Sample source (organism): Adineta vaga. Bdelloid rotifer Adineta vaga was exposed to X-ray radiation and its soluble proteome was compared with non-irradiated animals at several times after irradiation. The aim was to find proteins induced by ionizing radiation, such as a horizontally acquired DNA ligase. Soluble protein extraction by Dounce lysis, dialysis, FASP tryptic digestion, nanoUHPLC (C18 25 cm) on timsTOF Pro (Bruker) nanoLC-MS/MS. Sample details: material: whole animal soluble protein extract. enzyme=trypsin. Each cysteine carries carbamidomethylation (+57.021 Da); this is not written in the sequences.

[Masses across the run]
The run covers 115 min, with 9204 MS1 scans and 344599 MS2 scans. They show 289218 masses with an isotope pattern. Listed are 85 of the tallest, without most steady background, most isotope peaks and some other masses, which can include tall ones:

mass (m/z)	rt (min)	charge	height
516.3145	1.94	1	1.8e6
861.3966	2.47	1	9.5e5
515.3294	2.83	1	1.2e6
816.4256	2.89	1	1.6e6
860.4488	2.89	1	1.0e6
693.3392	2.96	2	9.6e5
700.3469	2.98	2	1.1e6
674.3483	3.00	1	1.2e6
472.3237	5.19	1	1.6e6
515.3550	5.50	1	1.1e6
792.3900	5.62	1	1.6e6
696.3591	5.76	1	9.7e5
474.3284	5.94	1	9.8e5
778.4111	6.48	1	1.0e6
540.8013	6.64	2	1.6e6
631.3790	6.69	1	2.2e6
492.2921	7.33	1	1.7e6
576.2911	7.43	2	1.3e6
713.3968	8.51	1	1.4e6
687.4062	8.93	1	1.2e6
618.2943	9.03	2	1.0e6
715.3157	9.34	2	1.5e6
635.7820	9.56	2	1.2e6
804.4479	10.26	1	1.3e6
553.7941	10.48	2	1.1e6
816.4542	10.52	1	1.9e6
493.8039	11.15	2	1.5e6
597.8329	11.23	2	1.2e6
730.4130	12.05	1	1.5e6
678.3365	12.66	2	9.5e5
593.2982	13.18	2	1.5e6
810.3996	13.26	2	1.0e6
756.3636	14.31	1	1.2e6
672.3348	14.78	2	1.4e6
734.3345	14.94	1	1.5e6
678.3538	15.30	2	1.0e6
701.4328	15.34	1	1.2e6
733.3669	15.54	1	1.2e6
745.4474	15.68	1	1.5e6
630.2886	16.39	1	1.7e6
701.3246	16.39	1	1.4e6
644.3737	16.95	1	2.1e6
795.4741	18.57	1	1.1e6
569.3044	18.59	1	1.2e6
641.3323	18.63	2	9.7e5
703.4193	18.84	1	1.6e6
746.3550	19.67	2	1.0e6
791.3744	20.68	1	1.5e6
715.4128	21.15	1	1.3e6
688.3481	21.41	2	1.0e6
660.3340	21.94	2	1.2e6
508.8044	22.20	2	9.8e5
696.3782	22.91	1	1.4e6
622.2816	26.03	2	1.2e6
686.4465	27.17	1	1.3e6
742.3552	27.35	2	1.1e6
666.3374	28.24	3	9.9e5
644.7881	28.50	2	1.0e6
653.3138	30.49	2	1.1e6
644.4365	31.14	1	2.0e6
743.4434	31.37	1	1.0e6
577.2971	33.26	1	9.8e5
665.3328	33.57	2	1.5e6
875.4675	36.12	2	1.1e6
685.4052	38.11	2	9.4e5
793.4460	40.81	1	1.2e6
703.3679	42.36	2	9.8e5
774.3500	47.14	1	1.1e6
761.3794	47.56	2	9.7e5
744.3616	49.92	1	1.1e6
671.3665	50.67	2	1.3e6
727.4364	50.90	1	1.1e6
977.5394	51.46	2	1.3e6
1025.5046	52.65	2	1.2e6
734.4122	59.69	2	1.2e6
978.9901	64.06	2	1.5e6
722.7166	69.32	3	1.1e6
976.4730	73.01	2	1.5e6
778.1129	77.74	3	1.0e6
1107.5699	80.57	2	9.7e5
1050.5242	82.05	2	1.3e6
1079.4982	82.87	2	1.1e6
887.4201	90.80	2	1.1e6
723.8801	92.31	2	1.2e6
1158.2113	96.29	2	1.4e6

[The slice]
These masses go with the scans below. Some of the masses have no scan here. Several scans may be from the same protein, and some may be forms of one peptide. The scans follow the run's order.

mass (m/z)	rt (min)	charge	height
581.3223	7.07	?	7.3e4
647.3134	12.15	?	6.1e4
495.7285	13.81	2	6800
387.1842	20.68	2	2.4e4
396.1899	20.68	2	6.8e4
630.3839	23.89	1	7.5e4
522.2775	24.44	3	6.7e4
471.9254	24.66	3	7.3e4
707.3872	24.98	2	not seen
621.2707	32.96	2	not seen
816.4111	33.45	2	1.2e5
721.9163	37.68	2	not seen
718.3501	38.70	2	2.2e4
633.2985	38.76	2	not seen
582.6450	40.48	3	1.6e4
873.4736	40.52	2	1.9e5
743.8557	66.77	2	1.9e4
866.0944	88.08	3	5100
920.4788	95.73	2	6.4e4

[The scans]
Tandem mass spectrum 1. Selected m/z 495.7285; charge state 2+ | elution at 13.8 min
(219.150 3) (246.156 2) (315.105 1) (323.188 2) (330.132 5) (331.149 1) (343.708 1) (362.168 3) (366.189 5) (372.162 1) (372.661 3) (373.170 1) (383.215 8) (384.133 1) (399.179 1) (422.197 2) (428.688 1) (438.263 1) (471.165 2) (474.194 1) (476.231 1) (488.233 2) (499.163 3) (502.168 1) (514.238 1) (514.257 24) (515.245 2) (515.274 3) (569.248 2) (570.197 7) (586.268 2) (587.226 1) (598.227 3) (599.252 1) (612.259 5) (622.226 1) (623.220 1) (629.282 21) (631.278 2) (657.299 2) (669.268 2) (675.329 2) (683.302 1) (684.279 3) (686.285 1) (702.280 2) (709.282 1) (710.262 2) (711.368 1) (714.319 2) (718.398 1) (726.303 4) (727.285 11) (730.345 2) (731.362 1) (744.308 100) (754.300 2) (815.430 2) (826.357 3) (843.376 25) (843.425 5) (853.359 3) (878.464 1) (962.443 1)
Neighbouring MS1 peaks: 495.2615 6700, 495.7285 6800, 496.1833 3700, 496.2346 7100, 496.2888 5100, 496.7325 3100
Peak labels: 246.156 [y2], 383.215 [y3], 514.257 [y4], 629.282 [y5], 744.308 [y6], 372.661 [y6++], 843.376 [y7], 422.197 [y7++], 362.168 [b3], 366.189 [y3-NH3], 612.259 [y5-NH3], 726.303 [y6-H2O], 826.357 [y7-NH3], 727.285 [b6-H2O], 219.150 [a2], 330.132 [internal-VDD], 384.133 [internal-DMH], 499.163 [internal-DDMH]
Call: FVDDMHAR
Estimated confidence: very strong

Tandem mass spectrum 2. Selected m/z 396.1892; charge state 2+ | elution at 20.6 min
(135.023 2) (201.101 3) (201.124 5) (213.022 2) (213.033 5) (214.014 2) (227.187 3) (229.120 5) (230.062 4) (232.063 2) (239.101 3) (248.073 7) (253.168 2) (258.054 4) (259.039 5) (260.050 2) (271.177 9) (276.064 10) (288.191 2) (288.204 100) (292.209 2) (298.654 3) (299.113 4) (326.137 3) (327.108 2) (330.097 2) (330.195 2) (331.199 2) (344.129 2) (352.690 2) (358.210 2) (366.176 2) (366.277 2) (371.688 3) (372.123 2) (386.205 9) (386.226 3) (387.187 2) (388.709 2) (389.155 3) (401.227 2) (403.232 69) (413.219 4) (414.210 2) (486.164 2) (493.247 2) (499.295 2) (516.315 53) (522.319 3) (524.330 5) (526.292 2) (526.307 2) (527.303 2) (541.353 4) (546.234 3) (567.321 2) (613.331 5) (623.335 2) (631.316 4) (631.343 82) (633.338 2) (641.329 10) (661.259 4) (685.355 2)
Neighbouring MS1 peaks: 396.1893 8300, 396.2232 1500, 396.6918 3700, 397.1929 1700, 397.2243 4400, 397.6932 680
Peak labels: 403.232 [y4], 516.315 [y5], 631.343 [y6], 276.064 [b2], 386.205 [y4-NH3], 613.331 [y6-H2O], 258.054 [b2-H2O], 248.073 [a2], 387.187 [precursor-H2O++], 201.124 [internal-DL-CO], 229.120 [internal-DL]
Call: CDLAGQK
Estimated confidence: weak

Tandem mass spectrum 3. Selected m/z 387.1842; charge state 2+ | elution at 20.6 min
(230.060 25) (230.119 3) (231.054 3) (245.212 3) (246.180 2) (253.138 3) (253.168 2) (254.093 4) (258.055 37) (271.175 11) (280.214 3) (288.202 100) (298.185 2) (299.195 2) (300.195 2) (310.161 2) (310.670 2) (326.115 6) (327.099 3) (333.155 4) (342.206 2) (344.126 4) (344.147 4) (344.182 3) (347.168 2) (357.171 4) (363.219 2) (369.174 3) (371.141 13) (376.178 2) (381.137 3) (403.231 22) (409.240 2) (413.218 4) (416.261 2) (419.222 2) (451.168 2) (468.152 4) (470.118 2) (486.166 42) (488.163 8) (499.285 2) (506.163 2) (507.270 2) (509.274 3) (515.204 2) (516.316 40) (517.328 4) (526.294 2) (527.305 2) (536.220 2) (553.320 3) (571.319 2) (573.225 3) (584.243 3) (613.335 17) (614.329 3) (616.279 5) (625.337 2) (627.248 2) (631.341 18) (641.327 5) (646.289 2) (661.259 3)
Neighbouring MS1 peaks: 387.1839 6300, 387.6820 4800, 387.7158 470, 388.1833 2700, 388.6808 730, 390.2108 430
Peak labels: 403.231 [y4], 516.316 [y5], 613.335 [y6], 258.055 [b2], 371.141 [b3], 499.285 [y5-NH3], 230.060 [a2]
Call: CD[Dehydrated]LAGQK
Estimated confidence: strong

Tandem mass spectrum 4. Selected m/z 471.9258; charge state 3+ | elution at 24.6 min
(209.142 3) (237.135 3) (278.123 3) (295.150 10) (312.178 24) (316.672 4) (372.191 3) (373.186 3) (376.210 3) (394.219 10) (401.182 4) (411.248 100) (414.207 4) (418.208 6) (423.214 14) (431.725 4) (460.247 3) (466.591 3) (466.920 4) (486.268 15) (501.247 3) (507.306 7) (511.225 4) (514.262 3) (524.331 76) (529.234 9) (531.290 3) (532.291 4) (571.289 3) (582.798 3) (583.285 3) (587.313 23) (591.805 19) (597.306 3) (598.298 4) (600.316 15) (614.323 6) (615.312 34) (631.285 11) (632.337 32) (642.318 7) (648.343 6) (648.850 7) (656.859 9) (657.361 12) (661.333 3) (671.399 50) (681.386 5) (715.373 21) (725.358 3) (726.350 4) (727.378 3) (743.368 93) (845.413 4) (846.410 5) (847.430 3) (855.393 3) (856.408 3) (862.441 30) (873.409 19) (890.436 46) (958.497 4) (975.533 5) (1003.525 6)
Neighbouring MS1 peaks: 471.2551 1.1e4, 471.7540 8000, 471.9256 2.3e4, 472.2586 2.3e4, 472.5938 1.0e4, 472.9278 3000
Peak labels: 312.178 [y2], 411.248 [y3], 524.331 [y4], 671.399 [y5], 600.316 [y9++], 656.859 [y10++], 486.268 [b4], 615.312 [b5], 743.368 [b6], 372.191 [b6++], 890.436 [b7], 1003.525 [b8], 295.150 [y2-NH3], 394.219 [y3-NH3], 507.306 [y4-NH3], 591.805 [y9-NH3++], 648.343 [y10-NH3++], 597.306 [b5-H2O], 725.358 [b6-H2O], 726.350 [b6-NH3], 873.409 [b7-NH3], 587.313 [a5], 715.373 [a6], 862.441 [a7], 975.533 [a8], 209.142 [internal-VH-CO], 237.135 [internal-VH], 401.182 [internal-RDE], 514.262 [internal-IRDE], 529.234 [internal-RDEQ], 648.850 [y10-NH3++ isotope], 657.361 [y10++ isotope]
Call: TIRDEQFIVHR
Estimated confidence: very strong

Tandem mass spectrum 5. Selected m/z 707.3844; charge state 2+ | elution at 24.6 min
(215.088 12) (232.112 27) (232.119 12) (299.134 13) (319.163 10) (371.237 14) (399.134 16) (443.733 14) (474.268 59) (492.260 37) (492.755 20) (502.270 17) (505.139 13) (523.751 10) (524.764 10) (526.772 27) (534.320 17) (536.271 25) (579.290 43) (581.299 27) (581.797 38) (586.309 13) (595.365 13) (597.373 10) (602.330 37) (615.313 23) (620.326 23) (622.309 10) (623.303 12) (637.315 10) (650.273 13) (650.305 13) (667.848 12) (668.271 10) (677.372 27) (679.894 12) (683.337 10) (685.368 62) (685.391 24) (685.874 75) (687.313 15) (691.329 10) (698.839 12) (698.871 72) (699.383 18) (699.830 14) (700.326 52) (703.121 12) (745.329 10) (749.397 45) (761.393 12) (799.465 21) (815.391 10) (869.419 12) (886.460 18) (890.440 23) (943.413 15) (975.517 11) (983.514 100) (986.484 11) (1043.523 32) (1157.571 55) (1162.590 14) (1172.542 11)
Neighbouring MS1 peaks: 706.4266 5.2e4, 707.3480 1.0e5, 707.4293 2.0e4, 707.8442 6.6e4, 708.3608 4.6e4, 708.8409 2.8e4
Peak labels: 799.465 [y6], 1043.523 [y8], 371.237 [b3], 615.313 [b5], 890.440 [b7], 502.270 [b8++], 620.326 [b10++], 986.484 [b8-NH3], 698.871 [precursor-NH3++]
Call: TIRDEQFIVHR
Estimated confidence: strong

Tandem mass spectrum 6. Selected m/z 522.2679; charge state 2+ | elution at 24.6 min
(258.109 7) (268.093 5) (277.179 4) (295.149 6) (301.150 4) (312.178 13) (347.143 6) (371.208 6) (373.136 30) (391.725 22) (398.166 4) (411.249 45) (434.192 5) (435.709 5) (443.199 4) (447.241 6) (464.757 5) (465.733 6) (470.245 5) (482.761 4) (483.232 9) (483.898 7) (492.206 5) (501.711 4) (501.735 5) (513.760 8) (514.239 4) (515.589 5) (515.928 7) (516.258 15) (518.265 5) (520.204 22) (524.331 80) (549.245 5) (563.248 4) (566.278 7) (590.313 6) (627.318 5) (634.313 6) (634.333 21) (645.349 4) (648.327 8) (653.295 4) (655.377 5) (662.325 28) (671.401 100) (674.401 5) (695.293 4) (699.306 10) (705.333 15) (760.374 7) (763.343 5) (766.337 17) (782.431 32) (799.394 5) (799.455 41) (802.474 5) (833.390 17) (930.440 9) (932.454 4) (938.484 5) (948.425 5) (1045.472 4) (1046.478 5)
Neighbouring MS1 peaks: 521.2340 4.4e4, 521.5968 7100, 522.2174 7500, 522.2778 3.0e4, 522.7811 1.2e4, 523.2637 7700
Compared with scan 4, the neutral mass is about 370.23 Da lighter. The peaks in common include that scan's y2, y3, y4 and y5. Moved by the same mass: that scan's b6 to 373.136 (b3 here), b7 to 520.204 (b4 here).
Peak labels: 312.178 [y2], 411.249 [y3], 524.331 [y4], 671.401 [y5], 799.455 [y6], 464.757 [y7++], 373.136 [b3], 520.204 [b4], 295.149 [y2-NH3], 782.431 [y6-NH3], 492.206 [a4], 513.760 [precursor-NH3++], 258.109 [internal-EQ], 518.265 [internal-EQFI]
Call: DEQFIVHR
Estimated confidence: very strong
Further peaks fit a co-eluting peptide: DRYNLHAFNDGDK [z=3] - 434.192 [y4], 549.245 [b4], 662.325 [b5], 766.337 [y7]

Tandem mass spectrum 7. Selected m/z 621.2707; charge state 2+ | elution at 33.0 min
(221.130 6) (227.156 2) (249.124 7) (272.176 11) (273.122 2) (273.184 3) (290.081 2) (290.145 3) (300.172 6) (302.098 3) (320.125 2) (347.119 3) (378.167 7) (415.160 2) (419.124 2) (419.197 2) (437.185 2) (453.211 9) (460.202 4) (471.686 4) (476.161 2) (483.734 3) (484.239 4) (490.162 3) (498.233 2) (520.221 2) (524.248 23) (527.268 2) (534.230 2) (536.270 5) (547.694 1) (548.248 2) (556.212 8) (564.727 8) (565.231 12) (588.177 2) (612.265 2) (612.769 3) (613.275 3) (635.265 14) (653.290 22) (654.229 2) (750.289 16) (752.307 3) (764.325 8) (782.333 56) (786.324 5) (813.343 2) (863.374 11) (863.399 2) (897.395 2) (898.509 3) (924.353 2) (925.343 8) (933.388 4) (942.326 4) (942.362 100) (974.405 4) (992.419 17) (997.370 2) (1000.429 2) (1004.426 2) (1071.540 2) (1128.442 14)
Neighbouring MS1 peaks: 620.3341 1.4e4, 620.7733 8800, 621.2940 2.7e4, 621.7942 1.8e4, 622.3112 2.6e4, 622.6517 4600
Peak labels: 290.145 [y2], 453.211 [y3], 524.248 [y4], 653.290 [y5], 782.333 [y6], 942.362 [y7], 471.686 [y7++], 1128.442 [y8], 564.727 [y8++], 300.172 [b2], 460.202 [b3], 273.122 [y2-NH3], 764.325 [y6-H2O], 924.353 [y7-H2O], 925.343 [y7-NH3], 556.212 [y8-NH3++], 272.176 [a2], 612.265 [precursor-H2O++], 290.081 [internal-CE], 347.119 [internal-WC], 419.124 [internal-CEE], 476.161 [internal-WCE], 490.162 [internal-CEEA]
Call: IWCEEAYDR
Estimated confidence: very strong

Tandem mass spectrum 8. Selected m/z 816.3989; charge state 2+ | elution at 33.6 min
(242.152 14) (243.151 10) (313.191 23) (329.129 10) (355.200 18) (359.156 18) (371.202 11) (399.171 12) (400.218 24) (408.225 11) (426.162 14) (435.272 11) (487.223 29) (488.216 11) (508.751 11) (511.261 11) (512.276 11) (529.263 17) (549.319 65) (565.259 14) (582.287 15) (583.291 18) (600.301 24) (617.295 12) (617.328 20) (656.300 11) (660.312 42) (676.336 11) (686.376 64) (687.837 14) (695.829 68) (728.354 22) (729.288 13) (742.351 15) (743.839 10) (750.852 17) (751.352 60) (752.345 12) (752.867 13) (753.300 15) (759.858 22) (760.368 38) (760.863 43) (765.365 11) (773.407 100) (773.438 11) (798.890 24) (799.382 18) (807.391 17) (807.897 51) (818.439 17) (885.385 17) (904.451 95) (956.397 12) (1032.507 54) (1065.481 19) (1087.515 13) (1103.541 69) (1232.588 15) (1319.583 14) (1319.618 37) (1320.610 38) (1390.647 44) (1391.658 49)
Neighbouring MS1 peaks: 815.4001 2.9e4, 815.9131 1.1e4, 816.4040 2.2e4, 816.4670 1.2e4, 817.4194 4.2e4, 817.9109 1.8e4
Peak labels: 435.272 [y3], 549.319 [y4], 686.376 [y5], 773.407 [y6], 904.451 [y7], 1032.507 [y8], 1103.541 [y9], 1232.588 [y10], 1319.618 [y11], 660.312 [y11++], 1390.647 [y12], 695.829 [y12++], 759.858 [y13++], 242.152 [b2], 313.191 [b3], 400.218 [b4], 529.263 [b5], 600.301 [b6], 728.354 [b7], 750.852 [y13-H2O++], 751.352 [y13-NH3++], 511.261 [b5-H2O], 582.287 [b6-H2O], 1065.481 [b10-H2O], 807.391 [precursor-H2O++], 807.897 [precursor-NH3++], 359.156 [internal-ASEA], 1391.658 [y12 isotope]
Call: IQASEAQMSHNFIR
Estimated confidence: very strong

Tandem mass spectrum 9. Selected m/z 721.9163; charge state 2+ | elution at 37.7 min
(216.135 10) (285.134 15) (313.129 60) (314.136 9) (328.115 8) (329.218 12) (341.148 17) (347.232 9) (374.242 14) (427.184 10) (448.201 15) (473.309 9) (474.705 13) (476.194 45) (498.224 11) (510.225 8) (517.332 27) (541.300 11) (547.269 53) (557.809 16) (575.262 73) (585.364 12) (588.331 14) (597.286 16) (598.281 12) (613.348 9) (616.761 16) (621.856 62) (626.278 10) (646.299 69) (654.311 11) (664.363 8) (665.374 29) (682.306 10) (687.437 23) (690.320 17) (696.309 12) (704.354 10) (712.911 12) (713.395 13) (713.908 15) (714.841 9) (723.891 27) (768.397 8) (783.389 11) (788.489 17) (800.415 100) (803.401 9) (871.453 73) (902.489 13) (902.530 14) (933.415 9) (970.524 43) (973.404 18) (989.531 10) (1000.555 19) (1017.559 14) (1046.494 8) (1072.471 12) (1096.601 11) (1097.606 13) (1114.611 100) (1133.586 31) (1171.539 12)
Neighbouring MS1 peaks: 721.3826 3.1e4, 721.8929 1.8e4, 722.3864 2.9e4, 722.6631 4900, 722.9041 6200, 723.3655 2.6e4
Peak labels: 347.232 [y3], 517.332 [y5], 687.437 [y7], 788.489 [y8], 902.530 [y9], 1017.559 [y10], 1114.611 [y11], 557.809 [y11++], 621.856 [y12++], 665.374 [y13++], 329.218 [b3], 541.300 [b5], 1096.601 [b11], 613.348 [y12-NH3++], 712.911 [precursor-H2O++], 713.395 [precursor-NH3++], 598.281 [internal-PDNTGL], 1097.606 [b11 isotope]
Call: ISKPDNTGLGISIK
Estimated confidence: very strong

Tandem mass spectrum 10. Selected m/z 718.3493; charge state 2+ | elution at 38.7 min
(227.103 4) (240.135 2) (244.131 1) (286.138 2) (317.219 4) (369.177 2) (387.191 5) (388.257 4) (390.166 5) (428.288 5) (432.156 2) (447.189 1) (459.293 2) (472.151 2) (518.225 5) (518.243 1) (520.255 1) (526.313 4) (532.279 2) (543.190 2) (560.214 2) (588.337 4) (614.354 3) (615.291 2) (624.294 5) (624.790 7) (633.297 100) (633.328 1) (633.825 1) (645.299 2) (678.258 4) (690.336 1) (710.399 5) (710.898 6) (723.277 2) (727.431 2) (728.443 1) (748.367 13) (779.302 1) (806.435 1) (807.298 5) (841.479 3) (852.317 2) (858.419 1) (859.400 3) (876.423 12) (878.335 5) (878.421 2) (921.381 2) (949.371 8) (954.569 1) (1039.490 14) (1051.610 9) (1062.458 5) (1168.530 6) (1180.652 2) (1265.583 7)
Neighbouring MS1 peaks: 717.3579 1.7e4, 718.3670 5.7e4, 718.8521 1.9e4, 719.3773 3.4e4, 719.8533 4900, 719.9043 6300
Peak labels: 317.219 [y3], 388.257 [y4], 459.293 [y5], 588.337 [y6], 748.367 [y7], 876.423 [y8], 1039.490 [y9], 1168.530 [y10], 1265.583 [y11], 633.297 [y11++], 858.419 [y8-H2O], 859.400 [y8-NH3], 624.294 [y11-H2O++], 227.103 [internal-PE], 390.166 [internal-PEY], 432.156 [internal-CEAA], 518.225 [internal-PEYQ], 678.258 [internal-PEYQC], 807.298 [internal-PEYQCE], 624.790 [y11-H2O++ isotope]
Call: GIPEYQCEAAIGK
Estimated confidence: very strong

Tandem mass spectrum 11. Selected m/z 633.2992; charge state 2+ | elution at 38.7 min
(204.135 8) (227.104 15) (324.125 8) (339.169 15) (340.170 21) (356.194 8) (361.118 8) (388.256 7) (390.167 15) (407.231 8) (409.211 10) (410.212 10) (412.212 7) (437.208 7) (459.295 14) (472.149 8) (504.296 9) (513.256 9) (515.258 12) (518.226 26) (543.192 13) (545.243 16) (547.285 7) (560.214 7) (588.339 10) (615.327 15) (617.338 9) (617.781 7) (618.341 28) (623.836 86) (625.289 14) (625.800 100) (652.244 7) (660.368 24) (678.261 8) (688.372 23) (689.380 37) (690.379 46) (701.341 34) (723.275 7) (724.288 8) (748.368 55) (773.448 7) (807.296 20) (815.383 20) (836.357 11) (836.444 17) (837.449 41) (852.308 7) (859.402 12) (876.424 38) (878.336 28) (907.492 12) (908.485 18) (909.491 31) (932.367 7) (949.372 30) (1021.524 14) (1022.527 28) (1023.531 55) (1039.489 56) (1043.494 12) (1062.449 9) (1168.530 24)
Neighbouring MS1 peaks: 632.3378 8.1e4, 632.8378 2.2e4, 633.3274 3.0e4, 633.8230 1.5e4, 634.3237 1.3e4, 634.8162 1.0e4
Against scan 10, the neutral mass is about 170.10 Da lighter. Shared peaks include that scan's y4, y5, y6, y7, y8, y9 and y10.
Peak labels: 204.135 [y2], 388.256 [y4], 459.295 [y5], 588.339 [y6], 748.368 [y7], 876.424 [y8], 1039.489 [y9], 1168.530 [y10], 227.104 [b2], 390.167 [b3], 518.226 [b4], 678.261 [b5], 807.296 [b6], 878.336 [b7], 949.372 [b8], 1062.449 [b9], 859.402 [y8-NH3], 361.118 [internal-CEA]
Call: PEYQCEAAIGK
Estimated confidence: very strong

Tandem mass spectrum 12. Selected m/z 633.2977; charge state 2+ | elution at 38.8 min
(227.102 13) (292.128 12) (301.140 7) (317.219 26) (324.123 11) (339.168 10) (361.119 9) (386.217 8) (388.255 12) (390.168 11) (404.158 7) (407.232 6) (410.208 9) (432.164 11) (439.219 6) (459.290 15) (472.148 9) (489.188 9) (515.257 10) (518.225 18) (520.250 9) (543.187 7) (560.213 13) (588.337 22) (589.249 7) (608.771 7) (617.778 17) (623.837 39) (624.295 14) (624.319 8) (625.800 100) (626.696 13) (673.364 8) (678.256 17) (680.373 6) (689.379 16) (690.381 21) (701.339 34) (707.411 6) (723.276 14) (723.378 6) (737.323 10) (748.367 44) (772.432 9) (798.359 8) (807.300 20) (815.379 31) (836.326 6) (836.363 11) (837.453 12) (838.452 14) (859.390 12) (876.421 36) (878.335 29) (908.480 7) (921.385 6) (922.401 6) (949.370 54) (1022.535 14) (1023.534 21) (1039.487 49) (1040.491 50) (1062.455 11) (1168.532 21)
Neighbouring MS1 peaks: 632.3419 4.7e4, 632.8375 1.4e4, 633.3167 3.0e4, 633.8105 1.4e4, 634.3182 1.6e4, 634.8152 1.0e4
The same precursor as scan 11 and at about the same time. Recurring here: that scan's b9, y4, y5, y6, y7, y8, y9 and y10.
Peak labels: 317.219 [y3], 388.255 [y4], 459.290 [y5], 588.337 [y6], 748.367 [y7], 876.421 [y8], 1039.487 [y9], 520.250 [y9++], 1168.532 [y10], 227.102 [b2], 390.168 [b3], 518.225 [b4], 678.256 [b5], 807.300 [b6], 878.335 [b7], 949.370 [b8], 1062.455 [b9], 859.390 [y8-NH3], 624.295 [precursor-H2O++], 361.119 [internal-CEA], 1040.491 [y9 isotope]
Call: PEYQCEAAIGK
Estimated confidence: very strong

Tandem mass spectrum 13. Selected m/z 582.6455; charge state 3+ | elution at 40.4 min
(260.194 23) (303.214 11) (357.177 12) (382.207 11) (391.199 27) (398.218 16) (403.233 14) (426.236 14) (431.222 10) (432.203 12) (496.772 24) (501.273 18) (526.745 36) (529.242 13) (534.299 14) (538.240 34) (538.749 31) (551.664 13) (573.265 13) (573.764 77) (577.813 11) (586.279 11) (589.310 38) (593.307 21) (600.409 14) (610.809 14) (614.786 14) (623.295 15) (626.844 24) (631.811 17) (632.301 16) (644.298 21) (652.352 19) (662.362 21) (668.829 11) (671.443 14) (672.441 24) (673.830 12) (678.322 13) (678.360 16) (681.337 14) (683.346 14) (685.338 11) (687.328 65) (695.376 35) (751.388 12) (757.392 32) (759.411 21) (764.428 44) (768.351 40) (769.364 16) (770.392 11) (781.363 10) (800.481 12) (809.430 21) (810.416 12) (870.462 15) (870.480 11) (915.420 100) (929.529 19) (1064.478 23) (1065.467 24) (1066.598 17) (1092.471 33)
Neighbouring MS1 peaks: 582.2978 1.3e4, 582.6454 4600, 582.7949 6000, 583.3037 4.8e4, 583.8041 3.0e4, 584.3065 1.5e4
Peak labels: 260.194 [y2], 600.409 [y5], 671.443 [y6], 800.481 [y7], 929.529 [y8], 1066.598 [y9], 626.844 [y11++], 695.376 [y12++], 759.411 [y13++], 357.177 [b3], 593.307 [b5], 538.240 [b9++], 573.764 [b10++], 623.295 [b11++], 687.328 [b12++], 529.242 [b9-H2O++], 614.786 [b11-NH3++], 678.322 [b12-H2O++]
Call: DLQHVSHEEAVQILK
Estimated confidence: very strong

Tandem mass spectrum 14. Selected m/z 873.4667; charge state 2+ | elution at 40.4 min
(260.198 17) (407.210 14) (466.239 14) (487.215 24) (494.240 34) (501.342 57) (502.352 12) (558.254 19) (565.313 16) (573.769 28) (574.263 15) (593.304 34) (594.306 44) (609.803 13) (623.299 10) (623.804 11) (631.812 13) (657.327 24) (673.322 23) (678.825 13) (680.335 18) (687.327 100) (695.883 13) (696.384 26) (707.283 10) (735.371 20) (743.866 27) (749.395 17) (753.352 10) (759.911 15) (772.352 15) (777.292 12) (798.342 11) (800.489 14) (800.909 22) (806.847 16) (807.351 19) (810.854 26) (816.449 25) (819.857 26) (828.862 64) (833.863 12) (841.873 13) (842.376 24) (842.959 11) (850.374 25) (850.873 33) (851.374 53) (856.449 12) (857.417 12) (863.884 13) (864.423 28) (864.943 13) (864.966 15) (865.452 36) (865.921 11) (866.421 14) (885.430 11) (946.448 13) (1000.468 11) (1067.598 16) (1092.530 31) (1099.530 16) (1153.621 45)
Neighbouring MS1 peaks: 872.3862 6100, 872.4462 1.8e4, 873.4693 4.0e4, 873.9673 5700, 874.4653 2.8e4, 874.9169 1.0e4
Same neutral mass as scan 13, in a different charge state and at about the same time. Shared peaks include that scan's b5, b10++, b11++, b12++, y2 and y7.
Peak labels: 260.198 [y2], 501.342 [y4], 800.489 [y7], 1153.621 [y10], 494.240 [b4], 593.304 [b5], 680.335 [b6], 946.448 [b8], 573.769 [b10++], 623.299 [b11++], 687.327 [b12++], 743.866 [b13++], 678.825 [b12-NH3++], 466.239 [a4], 565.313 [a5], 864.943 [precursor-NH3++], 623.804 [b11++ isotope]
Call: DLQHVSHEEAVQILK
Estimated confidence: very strong

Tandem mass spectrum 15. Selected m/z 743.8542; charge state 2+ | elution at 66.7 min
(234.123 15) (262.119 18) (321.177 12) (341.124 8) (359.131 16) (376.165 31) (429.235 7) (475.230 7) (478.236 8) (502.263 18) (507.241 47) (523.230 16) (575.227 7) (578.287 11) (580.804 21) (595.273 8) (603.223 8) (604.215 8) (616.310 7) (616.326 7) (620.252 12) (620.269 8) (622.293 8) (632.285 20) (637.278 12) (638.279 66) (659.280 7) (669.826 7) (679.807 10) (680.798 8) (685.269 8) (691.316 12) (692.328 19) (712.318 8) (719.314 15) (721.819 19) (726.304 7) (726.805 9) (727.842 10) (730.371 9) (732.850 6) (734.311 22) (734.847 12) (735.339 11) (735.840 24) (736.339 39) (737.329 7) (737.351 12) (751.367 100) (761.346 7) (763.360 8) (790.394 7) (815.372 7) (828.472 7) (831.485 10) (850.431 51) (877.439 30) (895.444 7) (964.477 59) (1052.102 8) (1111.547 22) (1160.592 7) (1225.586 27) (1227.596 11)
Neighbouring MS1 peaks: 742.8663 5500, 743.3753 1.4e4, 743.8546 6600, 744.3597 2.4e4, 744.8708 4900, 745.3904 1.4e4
Peak labels: 321.177 [y3], 507.241 [y5], 638.279 [y6], 751.367 [y7], 850.431 [y8], 964.477 [y9], 1111.547 [y10], 1225.586 [y11], 262.119 [b2], 376.165 [b3], 523.230 [b4], 637.278 [b5], 736.339 [b6], 620.269 [y6-H2O], 359.131 [b3-NH3], 620.252 [b5-NH3], 719.314 [b6-NH3], 234.123 [a2], 734.847 [precursor-H2O++], 735.339 [precursor-NH3++], 475.230 [internal-NFNV]
Call: NFNFNVIMGESSK
Estimated confidence: very strong

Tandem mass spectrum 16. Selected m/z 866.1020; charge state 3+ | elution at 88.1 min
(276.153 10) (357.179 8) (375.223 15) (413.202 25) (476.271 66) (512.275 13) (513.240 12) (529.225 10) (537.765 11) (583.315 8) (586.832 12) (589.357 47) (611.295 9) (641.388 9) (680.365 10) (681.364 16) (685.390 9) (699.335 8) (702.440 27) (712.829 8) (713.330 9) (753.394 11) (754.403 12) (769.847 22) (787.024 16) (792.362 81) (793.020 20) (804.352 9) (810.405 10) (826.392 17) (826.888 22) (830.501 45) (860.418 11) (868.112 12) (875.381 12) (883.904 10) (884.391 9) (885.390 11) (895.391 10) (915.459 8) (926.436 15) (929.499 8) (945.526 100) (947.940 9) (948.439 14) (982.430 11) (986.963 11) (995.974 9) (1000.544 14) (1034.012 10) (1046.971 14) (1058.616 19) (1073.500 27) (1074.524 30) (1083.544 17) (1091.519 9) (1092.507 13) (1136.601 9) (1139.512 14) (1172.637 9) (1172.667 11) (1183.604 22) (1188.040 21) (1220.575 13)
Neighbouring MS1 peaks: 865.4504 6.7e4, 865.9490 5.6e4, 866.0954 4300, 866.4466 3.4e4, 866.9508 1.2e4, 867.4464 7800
Peak labels: 276.153 [y2], 375.223 [y3], 476.271 [y4], 589.357 [y5], 702.440 [y6], 830.501 [y7], 945.526 [y8], 1058.616 [y9], 1172.667 [y10], 586.832 [y10++], 753.394 [y13++], 1034.012 [y17++], 1083.544 [y18++], 1183.604 [y20++], 1091.519 [b9], 712.829 [b12++], 769.847 [b13++], 826.392 [b14++], 883.904 [b15++], 947.940 [b16++], 413.202 [b4-H2O], 512.275 [b5-H2O], 926.436 [b8-H2O], 1073.500 [b9-H2O], 1220.575 [b10-H2O], 875.381 [b15-NH3++], 995.974 [b17-NH3++], 860.418 [precursor-NH3+++], 357.179 [internal-ENL], 713.330 [b12++ isotope], 826.888 [b14++ isotope], 948.439 [b16++ isotope]
Call: ETSIVNHYFFGENLDQLLTVEK
Estimated confidence: very strong

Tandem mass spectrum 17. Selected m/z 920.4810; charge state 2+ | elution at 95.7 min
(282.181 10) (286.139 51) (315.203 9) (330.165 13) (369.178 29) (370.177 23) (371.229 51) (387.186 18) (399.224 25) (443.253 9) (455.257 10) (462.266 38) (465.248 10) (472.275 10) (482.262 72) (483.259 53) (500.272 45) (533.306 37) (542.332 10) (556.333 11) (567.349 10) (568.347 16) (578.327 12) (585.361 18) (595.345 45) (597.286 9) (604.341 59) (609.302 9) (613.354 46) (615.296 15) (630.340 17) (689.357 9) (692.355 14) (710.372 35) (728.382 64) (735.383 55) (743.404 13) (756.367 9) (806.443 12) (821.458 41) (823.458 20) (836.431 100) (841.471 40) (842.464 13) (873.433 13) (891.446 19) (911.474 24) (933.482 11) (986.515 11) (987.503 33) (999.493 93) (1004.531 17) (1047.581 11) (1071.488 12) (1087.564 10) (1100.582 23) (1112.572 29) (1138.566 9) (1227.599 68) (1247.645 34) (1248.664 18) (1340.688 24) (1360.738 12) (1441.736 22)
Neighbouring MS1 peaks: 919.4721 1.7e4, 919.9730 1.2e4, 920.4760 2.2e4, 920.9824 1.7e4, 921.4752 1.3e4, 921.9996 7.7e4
Peak labels: none made
Call: unknown

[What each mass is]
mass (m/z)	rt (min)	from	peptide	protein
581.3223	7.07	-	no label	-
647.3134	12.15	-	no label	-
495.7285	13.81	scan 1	FVDDMHAR	a variant or close relative of Uncharacterized protein (A0A814LHT2)
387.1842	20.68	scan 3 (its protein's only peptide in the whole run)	CD[Dehydrated]LAGQK	Uncharacterized protein (A0A815MLZ8) (rests on one peptide)
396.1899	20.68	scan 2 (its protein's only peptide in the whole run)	CDLAGQK (only a guess)	Uncharacterized protein (A0A815MLZ8), if the peptide is right (rests on one peptide)
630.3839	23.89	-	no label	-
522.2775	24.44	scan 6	DEQFIVHR	Very long-chain specific acyl-CoA dehydrogenase, mitochondrial (A0A814AAQ1)
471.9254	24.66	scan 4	TIRDEQFIVHR	Very long-chain specific acyl-CoA dehydrogenase, mitochondrial (A0A814AAQ1)
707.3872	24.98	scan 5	TIRDEQFIVHR	Very long-chain specific acyl-CoA dehydrogenase, mitochondrial (A0A814AAQ1)
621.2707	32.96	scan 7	IWCEEAYDR	Very long-chain specific acyl-CoA dehydrogenase, mitochondrial (A0A814AAQ1)
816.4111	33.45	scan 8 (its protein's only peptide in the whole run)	IQASEAQMSHNFIR	Phosducin domain-containing protein (A0A813Y649) (rests on one peptide)
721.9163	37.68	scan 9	ISKPDNTGLGISIK	Uncharacterized protein (A0A814LHT2)
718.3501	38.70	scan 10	GIPEYQCEAAIGK	Very long-chain specific acyl-CoA dehydrogenase, mitochondrial (A0A814AAQ1)
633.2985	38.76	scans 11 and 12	PEYQCEAAIGK	Very long-chain specific acyl-CoA dehydrogenase, mitochondrial (A0A814AAQ1)
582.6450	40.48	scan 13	DLQHVSHEEAVQILK	Uncharacterized protein (A0A814LHT2)
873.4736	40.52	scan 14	DLQHVSHEEAVQILK	Uncharacterized protein (A0A814LHT2)
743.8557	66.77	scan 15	NFNFNVIMGESSK	Very long-chain specific acyl-CoA dehydrogenase, mitochondrial (A0A814AAQ1)
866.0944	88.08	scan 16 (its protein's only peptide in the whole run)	ETSIVNHYFFGENLDQLLTVEK	EF-hand domain-containing protein (A0A818VBV5) (rests on one peptide)
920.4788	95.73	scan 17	no label	-

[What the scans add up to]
- Scans 1, 9, 13 and 14: 3 peptides of Uncharacterized protein (EDS130_LOCUS18201, A0A814LHT2, Adineta ricciae) or of its close relatives.
- Scans 4, 5, 6, 7, 10, 11, 12 and 15: 6 peptides of Very long-chain specific acyl-CoA dehydrogenase, mitochondrial (EDS130_LOCUS10205, A0A814AAQ1, Adineta ricciae). These scans cover residues 420-432, 506-518, 568-578 and 616-624 of its 665 residues.